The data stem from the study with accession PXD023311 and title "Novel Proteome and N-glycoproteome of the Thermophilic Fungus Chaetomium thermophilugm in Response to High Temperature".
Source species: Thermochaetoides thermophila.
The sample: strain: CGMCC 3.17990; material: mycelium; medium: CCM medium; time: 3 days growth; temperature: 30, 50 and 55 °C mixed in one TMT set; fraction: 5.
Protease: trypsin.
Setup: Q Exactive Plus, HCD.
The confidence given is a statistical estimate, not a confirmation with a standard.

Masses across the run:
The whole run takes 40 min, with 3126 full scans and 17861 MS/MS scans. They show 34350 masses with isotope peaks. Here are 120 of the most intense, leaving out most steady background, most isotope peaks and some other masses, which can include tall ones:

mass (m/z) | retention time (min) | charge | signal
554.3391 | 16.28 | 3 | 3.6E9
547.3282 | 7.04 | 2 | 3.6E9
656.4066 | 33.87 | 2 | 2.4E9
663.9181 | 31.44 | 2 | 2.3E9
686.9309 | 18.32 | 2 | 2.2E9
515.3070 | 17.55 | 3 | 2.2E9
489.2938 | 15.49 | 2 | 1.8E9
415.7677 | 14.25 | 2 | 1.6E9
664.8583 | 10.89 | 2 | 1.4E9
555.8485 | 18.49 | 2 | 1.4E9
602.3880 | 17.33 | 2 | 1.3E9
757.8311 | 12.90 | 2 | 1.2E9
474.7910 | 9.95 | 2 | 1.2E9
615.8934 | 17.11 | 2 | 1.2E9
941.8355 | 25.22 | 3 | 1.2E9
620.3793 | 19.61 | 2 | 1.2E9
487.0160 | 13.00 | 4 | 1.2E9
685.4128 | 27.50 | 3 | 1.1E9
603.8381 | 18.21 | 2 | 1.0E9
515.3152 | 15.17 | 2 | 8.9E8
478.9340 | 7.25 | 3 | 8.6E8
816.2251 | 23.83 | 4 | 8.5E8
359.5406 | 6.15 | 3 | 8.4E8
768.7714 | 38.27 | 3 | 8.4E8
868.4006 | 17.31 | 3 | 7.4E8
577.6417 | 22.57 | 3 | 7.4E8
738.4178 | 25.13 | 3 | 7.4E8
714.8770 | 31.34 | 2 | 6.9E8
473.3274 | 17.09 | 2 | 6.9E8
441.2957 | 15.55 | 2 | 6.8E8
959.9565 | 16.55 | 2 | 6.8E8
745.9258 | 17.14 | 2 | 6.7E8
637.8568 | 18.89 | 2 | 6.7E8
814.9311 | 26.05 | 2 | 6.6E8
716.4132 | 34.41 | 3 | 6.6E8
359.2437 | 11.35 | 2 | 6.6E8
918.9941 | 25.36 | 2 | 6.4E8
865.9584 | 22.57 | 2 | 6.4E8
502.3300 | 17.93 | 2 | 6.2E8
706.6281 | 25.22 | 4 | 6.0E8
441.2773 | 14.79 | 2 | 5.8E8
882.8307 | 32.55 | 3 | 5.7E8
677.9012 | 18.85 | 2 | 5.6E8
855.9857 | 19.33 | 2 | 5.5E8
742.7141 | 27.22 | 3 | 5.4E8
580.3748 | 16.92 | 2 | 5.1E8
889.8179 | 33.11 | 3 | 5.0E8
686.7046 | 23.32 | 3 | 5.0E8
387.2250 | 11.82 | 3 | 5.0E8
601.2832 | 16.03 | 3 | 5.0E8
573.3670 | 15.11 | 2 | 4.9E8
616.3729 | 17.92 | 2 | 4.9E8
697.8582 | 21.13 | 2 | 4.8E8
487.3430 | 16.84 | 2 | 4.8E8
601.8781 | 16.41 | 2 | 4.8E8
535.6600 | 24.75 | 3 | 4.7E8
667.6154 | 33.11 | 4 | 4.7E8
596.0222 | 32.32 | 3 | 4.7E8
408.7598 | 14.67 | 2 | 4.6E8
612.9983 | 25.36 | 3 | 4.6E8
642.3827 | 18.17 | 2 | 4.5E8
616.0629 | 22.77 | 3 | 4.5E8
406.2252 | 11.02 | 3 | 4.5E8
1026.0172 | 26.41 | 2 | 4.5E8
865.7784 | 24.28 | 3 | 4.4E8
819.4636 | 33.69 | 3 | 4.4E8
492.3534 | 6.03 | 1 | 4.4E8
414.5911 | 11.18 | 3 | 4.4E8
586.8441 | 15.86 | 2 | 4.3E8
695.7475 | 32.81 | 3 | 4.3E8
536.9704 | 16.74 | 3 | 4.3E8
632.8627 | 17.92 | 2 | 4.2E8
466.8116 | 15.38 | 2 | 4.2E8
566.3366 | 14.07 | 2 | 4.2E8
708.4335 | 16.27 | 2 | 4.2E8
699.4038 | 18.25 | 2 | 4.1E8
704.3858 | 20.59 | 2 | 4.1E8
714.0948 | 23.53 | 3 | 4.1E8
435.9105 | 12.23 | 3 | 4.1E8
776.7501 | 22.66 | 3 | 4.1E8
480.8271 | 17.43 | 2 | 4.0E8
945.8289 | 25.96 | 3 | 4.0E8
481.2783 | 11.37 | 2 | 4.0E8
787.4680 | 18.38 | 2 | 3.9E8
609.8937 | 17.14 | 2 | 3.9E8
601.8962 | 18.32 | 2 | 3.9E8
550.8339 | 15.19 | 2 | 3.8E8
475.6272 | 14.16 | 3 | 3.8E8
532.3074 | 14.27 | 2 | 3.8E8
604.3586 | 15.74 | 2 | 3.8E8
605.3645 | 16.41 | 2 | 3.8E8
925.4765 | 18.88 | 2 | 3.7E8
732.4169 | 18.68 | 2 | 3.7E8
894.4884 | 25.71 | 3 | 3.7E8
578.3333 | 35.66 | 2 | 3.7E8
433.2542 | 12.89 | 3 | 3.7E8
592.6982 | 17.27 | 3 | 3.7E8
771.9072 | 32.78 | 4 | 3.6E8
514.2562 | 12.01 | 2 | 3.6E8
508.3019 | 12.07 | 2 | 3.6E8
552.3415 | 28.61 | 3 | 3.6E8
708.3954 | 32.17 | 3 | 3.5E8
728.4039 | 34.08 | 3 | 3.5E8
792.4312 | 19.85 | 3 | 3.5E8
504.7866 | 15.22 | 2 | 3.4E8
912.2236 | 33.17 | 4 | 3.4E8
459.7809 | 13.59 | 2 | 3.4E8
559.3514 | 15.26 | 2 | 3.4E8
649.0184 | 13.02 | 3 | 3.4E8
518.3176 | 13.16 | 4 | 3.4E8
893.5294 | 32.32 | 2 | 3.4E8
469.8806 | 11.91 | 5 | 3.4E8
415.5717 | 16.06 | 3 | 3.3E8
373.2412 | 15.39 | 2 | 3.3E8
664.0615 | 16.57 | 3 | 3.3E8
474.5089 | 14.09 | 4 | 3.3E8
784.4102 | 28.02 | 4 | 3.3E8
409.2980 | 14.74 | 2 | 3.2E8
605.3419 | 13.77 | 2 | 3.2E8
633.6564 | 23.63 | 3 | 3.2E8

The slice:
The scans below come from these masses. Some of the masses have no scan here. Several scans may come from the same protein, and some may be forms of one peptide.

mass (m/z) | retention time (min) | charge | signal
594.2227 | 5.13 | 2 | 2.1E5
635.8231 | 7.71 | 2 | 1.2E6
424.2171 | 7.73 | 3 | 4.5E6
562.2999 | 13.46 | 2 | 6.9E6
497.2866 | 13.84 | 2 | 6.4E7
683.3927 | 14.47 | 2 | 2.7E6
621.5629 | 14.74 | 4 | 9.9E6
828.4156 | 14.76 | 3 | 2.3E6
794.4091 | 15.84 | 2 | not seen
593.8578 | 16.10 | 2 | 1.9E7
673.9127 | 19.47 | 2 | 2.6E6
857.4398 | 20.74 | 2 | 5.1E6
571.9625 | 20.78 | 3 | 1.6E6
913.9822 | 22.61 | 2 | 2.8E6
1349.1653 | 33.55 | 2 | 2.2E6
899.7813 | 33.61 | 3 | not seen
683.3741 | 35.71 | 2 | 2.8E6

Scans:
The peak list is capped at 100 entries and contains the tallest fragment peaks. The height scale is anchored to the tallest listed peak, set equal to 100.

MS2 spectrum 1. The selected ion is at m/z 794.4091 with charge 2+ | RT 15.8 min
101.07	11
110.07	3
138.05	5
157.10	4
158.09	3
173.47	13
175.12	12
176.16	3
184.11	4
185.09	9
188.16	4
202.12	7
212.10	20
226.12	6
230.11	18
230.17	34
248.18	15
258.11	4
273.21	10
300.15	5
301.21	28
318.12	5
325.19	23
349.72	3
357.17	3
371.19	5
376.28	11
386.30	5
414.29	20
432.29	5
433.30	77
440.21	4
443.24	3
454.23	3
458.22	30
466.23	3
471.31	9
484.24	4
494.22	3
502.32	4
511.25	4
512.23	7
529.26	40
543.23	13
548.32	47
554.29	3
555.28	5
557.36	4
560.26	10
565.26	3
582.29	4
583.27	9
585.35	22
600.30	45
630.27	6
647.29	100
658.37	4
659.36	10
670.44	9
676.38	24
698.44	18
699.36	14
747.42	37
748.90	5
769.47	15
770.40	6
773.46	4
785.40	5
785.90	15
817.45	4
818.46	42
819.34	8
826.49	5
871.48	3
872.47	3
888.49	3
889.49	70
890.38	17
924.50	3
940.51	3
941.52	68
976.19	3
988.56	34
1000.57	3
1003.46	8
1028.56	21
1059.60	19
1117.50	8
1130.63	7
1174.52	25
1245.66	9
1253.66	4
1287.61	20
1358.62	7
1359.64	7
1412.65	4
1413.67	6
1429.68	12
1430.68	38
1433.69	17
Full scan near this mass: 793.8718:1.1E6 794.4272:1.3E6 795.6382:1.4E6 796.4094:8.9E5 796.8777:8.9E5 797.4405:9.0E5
Fragment matches: 175.12 y1 | 560.26 y4 | 647.29 y5 | 819.34 y7 | 890.38 y8 | 1003.46 y9 | 1117.50 y10 | 1174.52 y11 | 1287.61 y12 | 301.21 b1 | 414.29 b2 | 471.31 b3 | 585.35 b4 | 698.44 b5 | 769.47 b6 | 826.49 b7 | 941.52 b8 | 1028.56 b9 | 1253.66 b11 | 158.09 y1-NH3 | 318.12 y2-NH3 | 543.23 y4-NH3 | 630.27 y5-NH3 | 924.50 b8-NH3 | 273.21 a1 | 386.30 a2 | 557.36 a4 | 670.44 a5 | 785.40 parent-H2O++ | 785.90 parent-NH3++ | 357.17 int IAGD | 101.07 immonium Q | 230.17 tag ion
Assignment: (tmt)-ALGNIAGDSPQC(cam)R
Est. probability: 99%
Source protein: Importin subunit alpha (CTHT_0052900, G0SDT2, Chaetomium thermophilum)

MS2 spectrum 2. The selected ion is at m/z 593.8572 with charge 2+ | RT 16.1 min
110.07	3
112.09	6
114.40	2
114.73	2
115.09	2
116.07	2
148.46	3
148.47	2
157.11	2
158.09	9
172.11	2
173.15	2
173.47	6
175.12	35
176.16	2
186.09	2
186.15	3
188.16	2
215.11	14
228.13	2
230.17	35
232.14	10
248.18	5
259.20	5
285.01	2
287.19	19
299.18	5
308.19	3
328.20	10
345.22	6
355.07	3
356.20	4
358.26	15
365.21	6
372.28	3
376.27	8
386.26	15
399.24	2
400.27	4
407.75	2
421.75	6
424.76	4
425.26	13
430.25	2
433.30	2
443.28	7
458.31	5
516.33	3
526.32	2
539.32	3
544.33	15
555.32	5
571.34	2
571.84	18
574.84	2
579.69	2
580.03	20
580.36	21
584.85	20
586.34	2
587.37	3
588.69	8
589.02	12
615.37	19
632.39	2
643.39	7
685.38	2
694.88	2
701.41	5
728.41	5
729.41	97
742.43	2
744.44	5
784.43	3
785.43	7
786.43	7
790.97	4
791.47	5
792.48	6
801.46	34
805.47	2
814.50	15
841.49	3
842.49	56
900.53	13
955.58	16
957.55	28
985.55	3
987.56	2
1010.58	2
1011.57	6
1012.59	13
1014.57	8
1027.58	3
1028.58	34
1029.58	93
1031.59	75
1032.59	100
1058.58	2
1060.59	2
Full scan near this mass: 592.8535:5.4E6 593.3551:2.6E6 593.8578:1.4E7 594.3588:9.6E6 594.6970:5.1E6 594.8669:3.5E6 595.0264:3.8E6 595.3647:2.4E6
Fragment matches: 175.12 y1 | 232.14 y2 | 345.22 y3 | 458.31 y4 | 643.39 y6 | 744.44 y7 | 801.46 y8 | 900.53 y9 | 287.19 b1 | 386.26 b2 | 443.28 b3 | 544.33 b4 | 615.37 b5 | 729.41 b6 | 842.49 b7 | 955.58 b8 | 1012.59 b9 | 157.11 y1-H2O | 158.09 y1-NH3 | 215.11 y2-NH3 | 328.20 y3-NH3 | 555.32 y5-NH3 | 784.43 y8-NH3 | 526.32 b4-H2O | 259.20 a1 | 358.26 a2 | 516.33 a4 | 587.37 a5 | 701.41 a6 | 814.50 a7 | 584.85 parent-H2O++ | 186.09 int AN | 228.13 int NI | 112.09 immonium R-NH3 | 230.17 tag ion
Assignment: (tmt)-GVGTANIIGR
Est. probability: 99%
Source protein: DNA damage-inducible protein 1 (CTHT_0029630, G0S8E8, Chaetomium thermophilum)

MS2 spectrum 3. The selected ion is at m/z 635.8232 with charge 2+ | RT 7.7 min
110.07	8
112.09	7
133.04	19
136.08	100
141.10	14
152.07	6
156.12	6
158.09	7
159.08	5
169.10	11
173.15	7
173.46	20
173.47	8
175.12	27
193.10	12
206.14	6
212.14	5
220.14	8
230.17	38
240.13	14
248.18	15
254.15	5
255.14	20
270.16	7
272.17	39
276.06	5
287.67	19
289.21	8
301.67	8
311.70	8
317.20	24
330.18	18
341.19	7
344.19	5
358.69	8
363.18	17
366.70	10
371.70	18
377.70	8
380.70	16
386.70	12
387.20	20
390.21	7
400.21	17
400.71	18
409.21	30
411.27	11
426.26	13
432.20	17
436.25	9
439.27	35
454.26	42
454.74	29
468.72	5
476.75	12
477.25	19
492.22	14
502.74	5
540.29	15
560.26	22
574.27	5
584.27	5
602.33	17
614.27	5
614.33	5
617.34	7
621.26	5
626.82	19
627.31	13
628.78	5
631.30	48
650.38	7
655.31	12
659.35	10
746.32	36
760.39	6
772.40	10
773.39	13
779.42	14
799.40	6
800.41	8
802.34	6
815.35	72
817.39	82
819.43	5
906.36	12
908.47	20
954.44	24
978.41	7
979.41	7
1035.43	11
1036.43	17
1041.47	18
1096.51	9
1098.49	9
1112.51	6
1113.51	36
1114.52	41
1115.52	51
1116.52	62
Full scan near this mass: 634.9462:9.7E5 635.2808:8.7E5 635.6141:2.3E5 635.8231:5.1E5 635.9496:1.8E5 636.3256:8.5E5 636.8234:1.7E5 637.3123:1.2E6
Fragment matches: 175.12 y1 | 363.18 y3 | 492.22 y4 | 621.26 y5 | 817.39 y7 | 954.44 y8 | 317.20 b1 | 454.26 b2 | 650.38 b4 | 779.42 b5 | 390.21 b5++ | 908.47 b6 | 454.74 b6++ | 1096.51 b8 | 158.09 y1-NH3 | 468.72 y8-H2O++ | 436.25 b2-H2O | 289.21 a1 | 426.26 a2 | 626.82 parent-H2O++ | 627.31 parent-NH3++ | 110.07 immonium H | 112.09 immonium R-NH3 | 230.17 tag ion
Assignment: (tmt)-SHPVEEMGR
Est. probability: 99%
Source protein: DNA-directed RNA polymerase subunit beta (CTHT_0002080, G0RZ86, Chaetomium thermophilum)

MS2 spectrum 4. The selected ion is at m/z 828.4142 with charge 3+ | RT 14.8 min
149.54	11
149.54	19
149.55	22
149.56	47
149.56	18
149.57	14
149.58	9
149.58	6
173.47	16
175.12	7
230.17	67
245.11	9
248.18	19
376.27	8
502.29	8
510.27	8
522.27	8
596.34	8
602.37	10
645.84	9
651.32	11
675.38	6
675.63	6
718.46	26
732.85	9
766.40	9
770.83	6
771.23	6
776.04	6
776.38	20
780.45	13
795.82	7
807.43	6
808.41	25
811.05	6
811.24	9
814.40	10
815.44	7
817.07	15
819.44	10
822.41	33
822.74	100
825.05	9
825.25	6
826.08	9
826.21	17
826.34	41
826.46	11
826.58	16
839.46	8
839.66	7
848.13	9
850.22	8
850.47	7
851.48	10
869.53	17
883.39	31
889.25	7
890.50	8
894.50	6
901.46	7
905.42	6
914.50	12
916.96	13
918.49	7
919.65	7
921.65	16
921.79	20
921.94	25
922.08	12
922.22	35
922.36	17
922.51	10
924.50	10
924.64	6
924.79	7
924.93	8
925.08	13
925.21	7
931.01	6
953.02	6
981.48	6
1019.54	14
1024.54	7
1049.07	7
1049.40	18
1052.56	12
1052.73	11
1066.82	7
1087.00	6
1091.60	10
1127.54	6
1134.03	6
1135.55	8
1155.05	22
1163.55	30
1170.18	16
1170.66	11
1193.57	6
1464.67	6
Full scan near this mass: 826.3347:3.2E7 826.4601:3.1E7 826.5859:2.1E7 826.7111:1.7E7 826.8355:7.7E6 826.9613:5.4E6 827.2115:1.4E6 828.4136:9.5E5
Fragment matches: 175.12 y1 | 718.46 y3 | 890.50 y5 | 1019.54 y6 | 510.27 y6++ | 645.84 y8++ | 916.96 y12++ | 981.48 y13++ | 522.27 b2 | 651.32 b3 | 901.46 b5 | 1193.57 b7 | 732.85 b9++ | 883.39 b12++ | 822.41 parent-H2O+++ | 822.74 parent-NH3+++ | 230.17 tag ion
Assignment: (tmt)-YEEHLYERDEGDK(tmt)WR
Est. probability: 99%
Source protein: Glutathione S-transferase class-mu 26 kDa isozyme (P08515, Schistosoma japonicum)

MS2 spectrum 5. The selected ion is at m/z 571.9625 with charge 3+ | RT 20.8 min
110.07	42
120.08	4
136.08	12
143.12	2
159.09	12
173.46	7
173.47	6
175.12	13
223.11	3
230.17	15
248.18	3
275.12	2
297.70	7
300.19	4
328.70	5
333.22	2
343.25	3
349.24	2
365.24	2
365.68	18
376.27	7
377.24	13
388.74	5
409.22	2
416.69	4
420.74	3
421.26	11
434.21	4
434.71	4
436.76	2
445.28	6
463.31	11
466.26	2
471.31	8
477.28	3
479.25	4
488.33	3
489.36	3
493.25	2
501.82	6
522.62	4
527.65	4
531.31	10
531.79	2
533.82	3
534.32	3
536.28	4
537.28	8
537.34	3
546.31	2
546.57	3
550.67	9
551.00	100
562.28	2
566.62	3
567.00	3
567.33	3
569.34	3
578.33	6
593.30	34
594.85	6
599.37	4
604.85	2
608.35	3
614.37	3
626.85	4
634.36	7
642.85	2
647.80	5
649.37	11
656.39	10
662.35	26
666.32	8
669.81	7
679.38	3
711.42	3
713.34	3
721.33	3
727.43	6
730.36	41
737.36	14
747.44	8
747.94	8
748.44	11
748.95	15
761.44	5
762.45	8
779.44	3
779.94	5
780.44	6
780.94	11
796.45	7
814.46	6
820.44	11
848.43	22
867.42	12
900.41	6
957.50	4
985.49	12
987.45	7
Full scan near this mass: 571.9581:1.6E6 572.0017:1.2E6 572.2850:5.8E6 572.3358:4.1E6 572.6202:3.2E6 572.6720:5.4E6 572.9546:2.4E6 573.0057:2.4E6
Fragment matches: 175.12 y1 | 409.22 y3 | 537.28 y4 | 666.32 y5 | 737.36 y6 | 900.41 y7 | 987.45 y8 | 343.25 b1 | 471.31 b2 | 599.37 b3 | 656.39 b4 | 727.43 b5 | 814.46 b6 | 796.45 b6-H2O | 120.08 immonium F | 136.08 immonium Y | 230.17 tag ion
Assignment: (tmt)-LQQGASYAEQFSR
Est. probability: 90%
Source protein: Bys1 family protein (CTHT_0027570, G0S763, Chaetomium thermophilum)

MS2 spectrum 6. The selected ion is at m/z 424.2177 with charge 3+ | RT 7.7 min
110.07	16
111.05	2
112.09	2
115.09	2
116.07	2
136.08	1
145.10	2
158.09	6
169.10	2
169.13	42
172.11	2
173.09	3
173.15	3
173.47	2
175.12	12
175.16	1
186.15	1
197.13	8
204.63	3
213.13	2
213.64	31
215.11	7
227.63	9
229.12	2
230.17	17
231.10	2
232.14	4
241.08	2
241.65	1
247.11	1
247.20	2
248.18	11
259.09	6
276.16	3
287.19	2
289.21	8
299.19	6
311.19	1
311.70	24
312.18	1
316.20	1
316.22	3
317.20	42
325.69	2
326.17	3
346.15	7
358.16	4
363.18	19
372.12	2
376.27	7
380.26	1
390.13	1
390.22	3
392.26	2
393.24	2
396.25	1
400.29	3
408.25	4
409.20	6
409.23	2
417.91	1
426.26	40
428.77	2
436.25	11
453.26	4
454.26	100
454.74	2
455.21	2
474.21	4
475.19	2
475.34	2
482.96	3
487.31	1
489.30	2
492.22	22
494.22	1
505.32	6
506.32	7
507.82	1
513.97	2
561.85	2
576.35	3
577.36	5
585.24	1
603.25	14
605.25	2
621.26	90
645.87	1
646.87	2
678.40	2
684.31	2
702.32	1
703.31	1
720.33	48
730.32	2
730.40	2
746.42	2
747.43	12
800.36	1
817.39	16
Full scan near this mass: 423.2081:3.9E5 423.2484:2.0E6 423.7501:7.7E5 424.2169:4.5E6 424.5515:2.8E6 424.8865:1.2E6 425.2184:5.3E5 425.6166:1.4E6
The same neutral mass as scan 3, in a different charge state and at about the same time. Shared peaks include that scan's b2, b5++, b6++, y1, y3, y4, y5 and y7.
Fragment matches: 175.12 y1 | 232.14 y2 | 363.18 y3 | 492.22 y4 | 621.26 y5 | 720.33 y6 | 817.39 y7 | 409.20 y7++ | 317.20 b1 | 454.26 b2 | 227.63 b2++ | 276.16 b3++ | 325.69 b4++ | 390.22 b5++ | 454.74 b6++ | 158.09 y1-NH3 | 215.11 y2-NH3 | 346.15 y3-NH3 | 474.21 y4-H2O | 603.25 y5-H2O | 702.32 y6-H2O | 800.36 y7-NH3 | 436.25 b2-H2O | 289.21 a1 | 426.26 a2 | 169.13 int PV-CO | 197.13 int PV | 229.12 int VE | 231.10 int EE-CO | 241.08 int EE-H2O | 259.09 int EE | 326.17 int PVE | 358.16 int VEE | 372.12 int EEM-H2O | 390.13 int EEM | 455.21 int PVEE | 110.07 immonium H | 112.09 immonium R-NH3 | 230.17 tag ion
Assignment: (tmt)-SHPVEEMGR
Est. probability: 99%
Source protein: DNA-directed RNA polymerase subunit beta (CTHT_0002080, G0RZ86, Chaetomium thermophilum)

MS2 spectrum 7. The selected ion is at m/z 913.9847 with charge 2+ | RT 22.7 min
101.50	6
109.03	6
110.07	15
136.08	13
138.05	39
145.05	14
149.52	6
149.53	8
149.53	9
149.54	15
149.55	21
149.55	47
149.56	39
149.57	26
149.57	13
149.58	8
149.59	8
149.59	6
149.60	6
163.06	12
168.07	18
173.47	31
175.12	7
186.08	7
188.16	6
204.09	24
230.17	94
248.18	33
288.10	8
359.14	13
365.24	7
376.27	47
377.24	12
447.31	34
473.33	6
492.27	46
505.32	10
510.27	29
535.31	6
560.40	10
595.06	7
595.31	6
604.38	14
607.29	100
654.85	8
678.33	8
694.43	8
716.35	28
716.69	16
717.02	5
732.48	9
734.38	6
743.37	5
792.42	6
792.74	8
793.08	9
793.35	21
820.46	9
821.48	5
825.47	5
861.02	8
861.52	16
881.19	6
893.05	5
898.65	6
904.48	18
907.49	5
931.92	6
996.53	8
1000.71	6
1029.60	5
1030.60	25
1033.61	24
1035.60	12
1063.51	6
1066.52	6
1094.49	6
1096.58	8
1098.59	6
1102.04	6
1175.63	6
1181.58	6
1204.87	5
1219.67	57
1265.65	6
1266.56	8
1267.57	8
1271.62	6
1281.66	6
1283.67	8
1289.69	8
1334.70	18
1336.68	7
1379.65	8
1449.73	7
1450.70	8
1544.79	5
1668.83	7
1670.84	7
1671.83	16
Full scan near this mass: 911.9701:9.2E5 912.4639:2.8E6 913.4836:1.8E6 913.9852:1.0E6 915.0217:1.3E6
Fragment matches: 376.27 y1 | 447.31 y2 | 560.40 y3 | 732.48 y5 | 861.52 y6 | 1033.61 y8 | 1219.67 y10 | 1334.70 y11 | 1449.73 y12 | 377.24 b1 | 492.27 b2 | 607.29 b3 | 678.33 b4 | 793.35 b5 | 1094.49 b8 | 1266.56 b10 | 1379.65 b11 | 1450.70 b12 | 716.35 y12-H2O++ | 904.48 parent-H2O++ | 230.17 tag ion | 1267.57 b10 13C
Assignment: (tmt)-FDN(deam)ADTAETAIAK(tmt) at M+1
Est. probability: 90%
Source protein: RRM domain-containing protein (CTHT_0048550, G0SB16, Chaetomium thermophilum)

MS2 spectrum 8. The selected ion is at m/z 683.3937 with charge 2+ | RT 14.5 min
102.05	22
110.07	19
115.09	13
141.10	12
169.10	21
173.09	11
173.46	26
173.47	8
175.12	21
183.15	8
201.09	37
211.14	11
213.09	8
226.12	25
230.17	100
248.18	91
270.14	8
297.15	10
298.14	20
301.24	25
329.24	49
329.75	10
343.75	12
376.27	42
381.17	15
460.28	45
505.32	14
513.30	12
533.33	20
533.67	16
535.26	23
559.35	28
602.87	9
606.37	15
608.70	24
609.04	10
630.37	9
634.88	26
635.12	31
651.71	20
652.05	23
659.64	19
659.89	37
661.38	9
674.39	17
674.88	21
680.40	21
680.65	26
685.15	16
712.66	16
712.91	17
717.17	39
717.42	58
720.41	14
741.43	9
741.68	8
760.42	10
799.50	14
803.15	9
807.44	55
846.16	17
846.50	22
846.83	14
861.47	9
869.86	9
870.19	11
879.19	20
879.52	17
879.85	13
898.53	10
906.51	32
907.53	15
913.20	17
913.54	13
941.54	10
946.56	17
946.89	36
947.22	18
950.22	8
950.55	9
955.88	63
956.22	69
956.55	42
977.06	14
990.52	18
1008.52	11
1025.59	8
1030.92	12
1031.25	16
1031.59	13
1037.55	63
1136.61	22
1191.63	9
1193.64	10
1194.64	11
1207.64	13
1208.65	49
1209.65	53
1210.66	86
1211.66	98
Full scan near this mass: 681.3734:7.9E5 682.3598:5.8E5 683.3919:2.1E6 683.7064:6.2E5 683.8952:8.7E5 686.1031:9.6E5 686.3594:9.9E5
Fragment matches: 376.27 y1 | 505.32 y2 | 606.37 y3 | 720.41 y4 | 807.44 y5 | 906.51 y6 | 1037.55 y7 | 329.24 b1 | 460.28 b2 | 559.35 b3 | 760.42 b5 | 861.47 b6 | 990.52 b7 | 301.24 a1 | 674.39 parent-H2O++ | 674.88 parent-NH3++ | 102.05 immonium E | 230.17 tag ion
Assignment: (tmt)-VMVSNTEK(tmt)
Est. probability: 99%
Source protein: DNA-directed RNA polymerase subunit beta (CTHT_0002080, G0RZ86, Chaetomium thermophilum)

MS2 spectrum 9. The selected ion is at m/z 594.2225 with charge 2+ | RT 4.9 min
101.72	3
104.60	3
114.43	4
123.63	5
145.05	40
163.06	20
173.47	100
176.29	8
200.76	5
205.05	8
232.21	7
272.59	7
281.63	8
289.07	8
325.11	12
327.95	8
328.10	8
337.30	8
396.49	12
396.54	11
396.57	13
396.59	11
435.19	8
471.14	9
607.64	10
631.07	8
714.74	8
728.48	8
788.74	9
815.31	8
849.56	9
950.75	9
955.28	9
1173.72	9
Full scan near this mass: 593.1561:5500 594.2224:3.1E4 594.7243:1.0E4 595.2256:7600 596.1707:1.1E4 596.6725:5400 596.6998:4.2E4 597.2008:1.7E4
Fragment matches: no ion series assigned
Assignment: no confident match

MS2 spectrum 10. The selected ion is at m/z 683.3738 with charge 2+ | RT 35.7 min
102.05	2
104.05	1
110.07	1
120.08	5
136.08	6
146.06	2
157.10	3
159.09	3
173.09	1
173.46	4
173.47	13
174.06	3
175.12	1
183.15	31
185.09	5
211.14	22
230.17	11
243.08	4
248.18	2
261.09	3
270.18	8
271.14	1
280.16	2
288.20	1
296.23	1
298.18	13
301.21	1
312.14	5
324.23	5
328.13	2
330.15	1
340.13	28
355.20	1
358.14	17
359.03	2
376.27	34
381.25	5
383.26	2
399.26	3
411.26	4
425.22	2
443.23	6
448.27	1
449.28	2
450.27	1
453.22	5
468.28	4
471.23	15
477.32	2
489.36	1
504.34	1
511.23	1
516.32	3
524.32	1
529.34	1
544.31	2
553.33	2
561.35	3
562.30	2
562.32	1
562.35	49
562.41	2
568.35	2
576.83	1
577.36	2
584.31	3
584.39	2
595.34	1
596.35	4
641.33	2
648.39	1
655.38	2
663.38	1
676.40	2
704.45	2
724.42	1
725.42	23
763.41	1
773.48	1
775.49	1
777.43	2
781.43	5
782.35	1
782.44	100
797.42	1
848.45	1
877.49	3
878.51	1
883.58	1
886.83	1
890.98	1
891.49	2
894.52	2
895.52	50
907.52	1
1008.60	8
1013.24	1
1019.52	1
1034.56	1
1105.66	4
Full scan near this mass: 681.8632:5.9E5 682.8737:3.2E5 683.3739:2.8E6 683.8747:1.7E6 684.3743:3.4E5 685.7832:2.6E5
Fragment matches: 376.27 y1 | 562.35 y2 | 725.42 y3 | 782.44 y4 | 895.52 y5 | 1008.60 y6 | 1105.66 y7 | 553.33 y7++ | 174.06 b1 | 261.09 b2 | 358.14 b3 | 471.23 b4 | 584.31 b5 | 641.33 b6 | 243.08 b2-H2O | 340.13 b3-H2O | 453.22 b4-H2O | 146.06 a1 | 330.15 a3 | 443.23 a4 | 157.10 int SP-CO | 183.15 int PI-CO | 185.09 int SP | 211.14 int PI | 280.16 int SPI-H2O | 298.18 int SPI | 324.23 int PIL | 381.25 int PILG | 411.26 int SPIL | 544.31 int PILGY | 104.05 immonium M | 136.08 immonium Y | 159.09 immonium W | 230.17 tag ion
Assignment: (ac)-MSPILGYWK(tmt)
Est. probability: 99%
Source protein: Glutathione S-transferase class-mu 26 kDa isozyme (P08515, Schistosoma japonicum)

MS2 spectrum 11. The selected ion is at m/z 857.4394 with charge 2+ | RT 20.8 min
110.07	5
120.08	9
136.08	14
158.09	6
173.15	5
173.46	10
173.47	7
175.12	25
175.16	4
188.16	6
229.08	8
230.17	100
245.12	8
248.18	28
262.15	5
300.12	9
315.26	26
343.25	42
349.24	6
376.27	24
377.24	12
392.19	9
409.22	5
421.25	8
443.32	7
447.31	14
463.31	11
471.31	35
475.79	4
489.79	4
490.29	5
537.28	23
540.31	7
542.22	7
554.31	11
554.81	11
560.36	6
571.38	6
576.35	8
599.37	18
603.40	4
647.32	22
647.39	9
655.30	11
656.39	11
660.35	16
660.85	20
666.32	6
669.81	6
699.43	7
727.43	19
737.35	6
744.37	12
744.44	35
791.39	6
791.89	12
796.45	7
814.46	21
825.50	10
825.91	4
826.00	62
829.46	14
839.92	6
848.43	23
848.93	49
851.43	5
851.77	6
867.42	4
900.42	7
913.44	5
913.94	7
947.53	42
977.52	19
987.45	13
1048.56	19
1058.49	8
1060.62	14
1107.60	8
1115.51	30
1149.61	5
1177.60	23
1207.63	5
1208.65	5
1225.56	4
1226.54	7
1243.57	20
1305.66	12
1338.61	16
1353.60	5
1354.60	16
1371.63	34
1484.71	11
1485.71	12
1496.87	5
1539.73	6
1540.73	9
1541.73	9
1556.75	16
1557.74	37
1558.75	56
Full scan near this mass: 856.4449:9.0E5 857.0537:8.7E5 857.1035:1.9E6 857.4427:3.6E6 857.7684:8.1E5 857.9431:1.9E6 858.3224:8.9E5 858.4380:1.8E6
The same neutral mass as scan 5, at another charge and at about the same time. The peaks in common include scan 5's b6, y1, y3, y4, y5, y6, y7 and y8.
Fragment matches: 175.12 y1 | 262.15 y2 | 409.22 y3 | 537.28 y4 | 666.32 y5 | 737.35 y6 | 900.42 y7 | 987.45 y8 | 1058.49 y9 | 1115.51 y10 | 1243.57 y11 | 1371.63 y12 | 343.25 b1 | 471.31 b2 | 599.37 b3 | 656.39 b4 | 727.43 b5 | 814.46 b6 | 977.52 b7 | 1048.56 b8 | 1177.60 b9 | 1305.66 b10 | 158.09 y1-NH3 | 245.12 y2-NH3 | 392.19 y3-NH3 | 1225.56 y11-H2O | 1226.54 y11-NH3 | 1353.60 y12-H2O | 1354.60 y12-NH3 | 796.45 b6-H2O | 315.26 a1 | 443.32 a2 | 571.38 a3 | 699.43 a5 | 1149.61 a9 | 848.43 parent-H2O++ | 848.93 parent-NH3++ | 120.08 immonium F | 136.08 immonium Y | 230.17 tag ion
Assignment: (tmt)-LQQGASYAEQFSR
Est. probability: 99%
Source protein: Bys1 family protein (CTHT_0027570, G0S763, Chaetomium thermophilum)

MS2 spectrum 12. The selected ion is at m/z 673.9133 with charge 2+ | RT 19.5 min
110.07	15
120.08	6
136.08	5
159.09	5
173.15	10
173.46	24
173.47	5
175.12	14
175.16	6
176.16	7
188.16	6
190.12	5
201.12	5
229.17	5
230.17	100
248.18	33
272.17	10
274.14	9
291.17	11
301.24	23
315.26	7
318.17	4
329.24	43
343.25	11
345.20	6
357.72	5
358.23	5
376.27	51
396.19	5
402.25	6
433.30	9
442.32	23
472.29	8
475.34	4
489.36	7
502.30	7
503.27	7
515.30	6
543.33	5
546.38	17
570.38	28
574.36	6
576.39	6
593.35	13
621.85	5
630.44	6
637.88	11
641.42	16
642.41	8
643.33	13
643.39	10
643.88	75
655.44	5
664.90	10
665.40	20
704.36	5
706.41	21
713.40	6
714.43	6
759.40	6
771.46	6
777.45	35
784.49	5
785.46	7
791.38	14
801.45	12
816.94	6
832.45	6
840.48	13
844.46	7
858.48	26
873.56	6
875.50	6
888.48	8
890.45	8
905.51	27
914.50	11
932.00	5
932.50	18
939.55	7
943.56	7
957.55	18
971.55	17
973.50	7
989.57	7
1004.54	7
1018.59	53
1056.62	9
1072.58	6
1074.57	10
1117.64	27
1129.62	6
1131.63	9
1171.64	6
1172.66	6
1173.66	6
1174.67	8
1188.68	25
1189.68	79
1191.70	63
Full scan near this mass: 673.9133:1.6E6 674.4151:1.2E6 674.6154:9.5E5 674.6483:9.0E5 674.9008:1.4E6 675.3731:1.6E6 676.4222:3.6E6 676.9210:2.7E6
Fragment matches: 376.27 y1 | 489.36 y2 | 546.38 y3 | 706.41 y4 | 777.45 y5 | 905.51 y6 | 1018.59 y7 | 329.24 b1 | 442.32 b2 | 570.38 b3 | 641.42 b4 | 801.45 b5 | 971.55 b7 | 345.20 y4-NH3++ | 888.48 y6-NH3 | 301.24 a1 | 943.56 a7 | 664.90 parent-H2O++ | 665.40 parent-NH3++ | 230.17 tag ion
Assignment: (tmt)-VLQAC(cam)GIK(tmt)
Est. probability: 99%
Source protein: GH18 domain-containing protein (CTHT_0065200, G0SG65, Chaetomium thermophilum)
Apparently also in the isolation window: (tmt)-ALIDSDEVVR/2 at m/z 673.38, with 175.12 y1 | 502.30 y4 | 642.41 b4 | 704.36 y6 | 844.46 b6 | 973.50 b7 | 1171.64 b9

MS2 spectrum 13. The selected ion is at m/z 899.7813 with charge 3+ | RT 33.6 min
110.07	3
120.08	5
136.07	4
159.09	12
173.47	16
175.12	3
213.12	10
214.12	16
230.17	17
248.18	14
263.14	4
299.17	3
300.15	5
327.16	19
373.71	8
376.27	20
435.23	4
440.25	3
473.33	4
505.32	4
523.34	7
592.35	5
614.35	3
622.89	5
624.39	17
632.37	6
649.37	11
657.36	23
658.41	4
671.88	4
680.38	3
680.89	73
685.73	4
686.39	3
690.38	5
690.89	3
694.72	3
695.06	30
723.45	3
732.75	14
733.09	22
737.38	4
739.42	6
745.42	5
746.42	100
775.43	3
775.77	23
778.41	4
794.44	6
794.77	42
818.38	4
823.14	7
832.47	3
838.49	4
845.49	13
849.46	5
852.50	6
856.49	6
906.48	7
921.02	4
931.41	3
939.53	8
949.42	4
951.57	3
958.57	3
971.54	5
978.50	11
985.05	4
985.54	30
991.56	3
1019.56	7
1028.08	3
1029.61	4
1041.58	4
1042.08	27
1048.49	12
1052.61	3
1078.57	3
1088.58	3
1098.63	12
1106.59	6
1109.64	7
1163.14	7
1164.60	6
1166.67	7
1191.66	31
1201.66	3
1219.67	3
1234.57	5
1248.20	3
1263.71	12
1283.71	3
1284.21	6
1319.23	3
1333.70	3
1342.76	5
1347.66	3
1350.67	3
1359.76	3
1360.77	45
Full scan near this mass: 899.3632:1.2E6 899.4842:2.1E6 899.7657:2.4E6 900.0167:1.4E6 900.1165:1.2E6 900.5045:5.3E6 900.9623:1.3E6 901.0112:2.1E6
Fragment matches: 175.12 y1 | 435.23 y3 | 978.50 y9 | 1164.60 y11 | 1350.67 y12 | 949.42 b6 | 1048.49 b7 | 1234.57 b8 | 1347.66 b9 | 440.25 b2-H2O | 931.41 b6-H2O | 136.07 immonium Y | 159.09 immonium W | 230.17 tag ion
Assignment: (tmt)-NNC(cam)TETVWLWSVGTNISAPYR
Est. probability: 90%
Source protein: Bys1 family protein (CTHT_0027570, G0S763, Chaetomium thermophilum)

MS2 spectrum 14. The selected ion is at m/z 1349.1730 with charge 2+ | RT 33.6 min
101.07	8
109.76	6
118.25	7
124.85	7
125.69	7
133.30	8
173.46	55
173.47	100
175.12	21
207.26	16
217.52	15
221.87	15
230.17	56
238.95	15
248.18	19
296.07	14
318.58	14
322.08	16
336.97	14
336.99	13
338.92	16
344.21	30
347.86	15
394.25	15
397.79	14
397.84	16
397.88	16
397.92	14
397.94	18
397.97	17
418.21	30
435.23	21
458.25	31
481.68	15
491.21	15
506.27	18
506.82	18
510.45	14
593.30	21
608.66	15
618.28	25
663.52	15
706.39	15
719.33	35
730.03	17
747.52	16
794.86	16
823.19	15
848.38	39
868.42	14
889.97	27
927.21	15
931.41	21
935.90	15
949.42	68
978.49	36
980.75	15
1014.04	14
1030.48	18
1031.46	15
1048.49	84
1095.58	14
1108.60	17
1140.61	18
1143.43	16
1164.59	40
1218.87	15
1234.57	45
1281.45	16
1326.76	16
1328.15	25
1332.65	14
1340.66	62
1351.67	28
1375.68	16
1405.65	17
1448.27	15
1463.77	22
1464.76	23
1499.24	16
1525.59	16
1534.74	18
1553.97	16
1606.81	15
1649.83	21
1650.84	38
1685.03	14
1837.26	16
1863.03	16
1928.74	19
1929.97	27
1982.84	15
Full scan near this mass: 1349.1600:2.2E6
The same neutral mass as scan 13, in a different charge state and at about the same time. Recurring here: that scan's b6, b7, b8, y1, y3, y9 and y11.
Fragment matches: 175.12 y1 | 435.23 y3 | 506.27 y4 | 593.30 y5 | 706.39 y6 | 978.49 y9 | 1164.59 y11 | 1463.77 y13 | 1649.83 y14 | 344.21 b1 | 458.25 b2 | 618.28 b3 | 719.33 b4 | 848.38 b5 | 949.42 b6 | 1048.49 b7 | 1234.57 b8 | 418.21 y3-NH3 | 1332.65 y12-H2O | 931.41 b6-H2O | 1030.48 b7-H2O | 1031.46 b7-NH3 | 1340.66 parent-NH3++ | 230.17 tag ion | 1464.76 y13 13C | 1650.84 y14 13C
Assignment: (tmt)-NNC(cam)TETVWLWSVGTNISAPYR
Est. probability: 90%
Source protein: Bys1 family protein (CTHT_0027570, G0S763, Chaetomium thermophilum)

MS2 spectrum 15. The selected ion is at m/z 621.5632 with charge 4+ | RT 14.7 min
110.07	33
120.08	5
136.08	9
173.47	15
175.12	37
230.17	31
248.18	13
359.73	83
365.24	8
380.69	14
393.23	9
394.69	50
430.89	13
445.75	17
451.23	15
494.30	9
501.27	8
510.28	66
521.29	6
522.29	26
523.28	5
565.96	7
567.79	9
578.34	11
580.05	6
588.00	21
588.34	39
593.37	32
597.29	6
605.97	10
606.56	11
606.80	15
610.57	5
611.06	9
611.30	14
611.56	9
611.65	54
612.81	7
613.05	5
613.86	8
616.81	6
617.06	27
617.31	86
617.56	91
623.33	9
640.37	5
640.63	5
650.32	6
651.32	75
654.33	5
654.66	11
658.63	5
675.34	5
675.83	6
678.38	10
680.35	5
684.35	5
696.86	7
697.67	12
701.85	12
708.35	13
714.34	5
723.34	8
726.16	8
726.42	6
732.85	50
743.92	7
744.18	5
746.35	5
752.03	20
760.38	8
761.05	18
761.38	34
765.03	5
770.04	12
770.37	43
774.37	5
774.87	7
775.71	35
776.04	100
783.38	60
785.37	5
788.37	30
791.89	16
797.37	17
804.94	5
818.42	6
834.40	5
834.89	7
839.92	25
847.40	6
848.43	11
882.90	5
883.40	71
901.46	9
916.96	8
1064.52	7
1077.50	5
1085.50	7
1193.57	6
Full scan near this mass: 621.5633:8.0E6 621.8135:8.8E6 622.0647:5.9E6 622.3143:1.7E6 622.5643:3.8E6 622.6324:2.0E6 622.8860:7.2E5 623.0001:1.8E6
Same neutral mass as scan 4, in a different charge state and at about the same time. Recurring here: scan 4's b3, b5, b7, b9++, b12++, y1, y6++ and y12++.
Fragment matches: 175.12 y1 | 359.73 y3++ | 445.75 y5++ | 510.28 y6++ | 567.79 y7++ | 430.89 y8+++ | 791.89 y10++ | 848.43 y11++ | 565.96 y11+++ | 916.96 y12++ | 611.65 y12+++ | 654.66 y13+++ | 697.67 y14+++ | 393.23 b1 | 651.32 b3 | 788.37 b4 | 394.69 b4++ | 901.46 b5 | 451.23 b5++ | 1064.52 b6 | 1193.57 b7 | 597.29 b7++ | 675.34 b8++ | 732.85 b9++ | 797.37 b10++ | 883.40 b12++ | 708.35 b13+++ | 770.37 b14+++ | 501.27 y6-H2O++ | 701.85 y9-NH3++ | 783.38 y10-NH3++ | 839.92 y11-NH3++ | 365.24 a1 | 623.33 a3 | 760.38 a4 | 617.06 parent-H2O++++ | 617.31 parent-NH3++++ | 110.07 immonium H | 136.08 immonium Y | 230.17 tag ion | 617.56 parent-NH3++++ 13C | 675.83 b8++ 13C
Assignment: (tmt)-YEEHLYERDEGDK(tmt)WR
Est. probability: 99%
Source protein: Glutathione S-transferase class-mu 26 kDa isozyme (P08515, Schistosoma japonicum)

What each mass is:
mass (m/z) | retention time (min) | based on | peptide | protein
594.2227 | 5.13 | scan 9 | unknown | -
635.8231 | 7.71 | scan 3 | (tmt)-SHPVEEMGR | DNA-directed RNA polymerase subunit beta (G0RZ86)
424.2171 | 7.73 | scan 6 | (tmt)-SHPVEEMGR | DNA-directed RNA polymerase subunit beta (G0RZ86)
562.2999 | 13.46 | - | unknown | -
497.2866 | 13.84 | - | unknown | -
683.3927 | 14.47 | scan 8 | (tmt)-VMVSNTEK(tmt) | DNA-directed RNA polymerase subunit beta (G0RZ86)
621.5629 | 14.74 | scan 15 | (tmt)-YEEHLYERDEGDK(tmt)WR | Glutathione S-transferase class-mu 26 kDa isozyme (P08515)
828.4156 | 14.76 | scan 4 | (tmt)-YEEHLYERDEGDK(tmt)WR | Glutathione S-transferase class-mu 26 kDa isozyme (P08515)
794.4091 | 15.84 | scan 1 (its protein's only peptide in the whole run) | (tmt)-ALGNIAGDSPQC(cam)R | Importin subunit alpha (G0SDT2) (rests on one peptide)
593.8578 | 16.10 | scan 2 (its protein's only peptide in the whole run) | (tmt)-GVGTANIIGR | DNA damage-inducible protein 1 (G0S8E8) (rests on one peptide)
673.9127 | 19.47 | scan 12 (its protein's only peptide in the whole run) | (tmt)-VLQAC(cam)GIK(tmt) | GH18 domain-containing protein (G0SG65) (rests on one peptide)
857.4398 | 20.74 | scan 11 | (tmt)-LQQGASYAEQFSR | Bys1 family protein (G0S763)
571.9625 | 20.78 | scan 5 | (tmt)-LQQGASYAEQFSR | Bys1 family protein (G0S763)
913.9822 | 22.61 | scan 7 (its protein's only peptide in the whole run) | (tmt)-FDN(deam)ADTAETAIAK(tmt) at M+1 | RRM domain-containing protein (G0SB16) (rests on one peptide)
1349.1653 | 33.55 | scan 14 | (tmt)-NNC(cam)TETVWLWSVGTNISAPYR | Bys1 family protein (G0S763)
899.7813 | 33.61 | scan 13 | (tmt)-NNC(cam)TETVWLWSVGTNISAPYR | Bys1 family protein (G0S763)
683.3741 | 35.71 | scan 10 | (ac)-MSPILGYWK(tmt) | Glutathione S-transferase class-mu 26 kDa isozyme (P08515)

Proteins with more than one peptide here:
- Scans 3, 6 and 8: 2 peptides of DNA-directed RNA polymerase subunit beta (CTHT_0002080, G0RZ86, Chaetomium thermophilum). These scans cover residues 888-895 and 987-995 of its 1157 residues.
- Scans 4, 10 and 15: 2 peptides of Glutathione S-transferase class-mu 26 kDa isozyme (P08515, Schistosoma japonicum). These scans cover residues 1-9 and 28-42 of its 218 residues.
- Scans 5, 11, 13 and 14: 2 peptides of Bys1 family protein (CTHT_0027570, G0S763, Chaetomium thermophilum). These scans cover residues 27-60 of its 155 residues.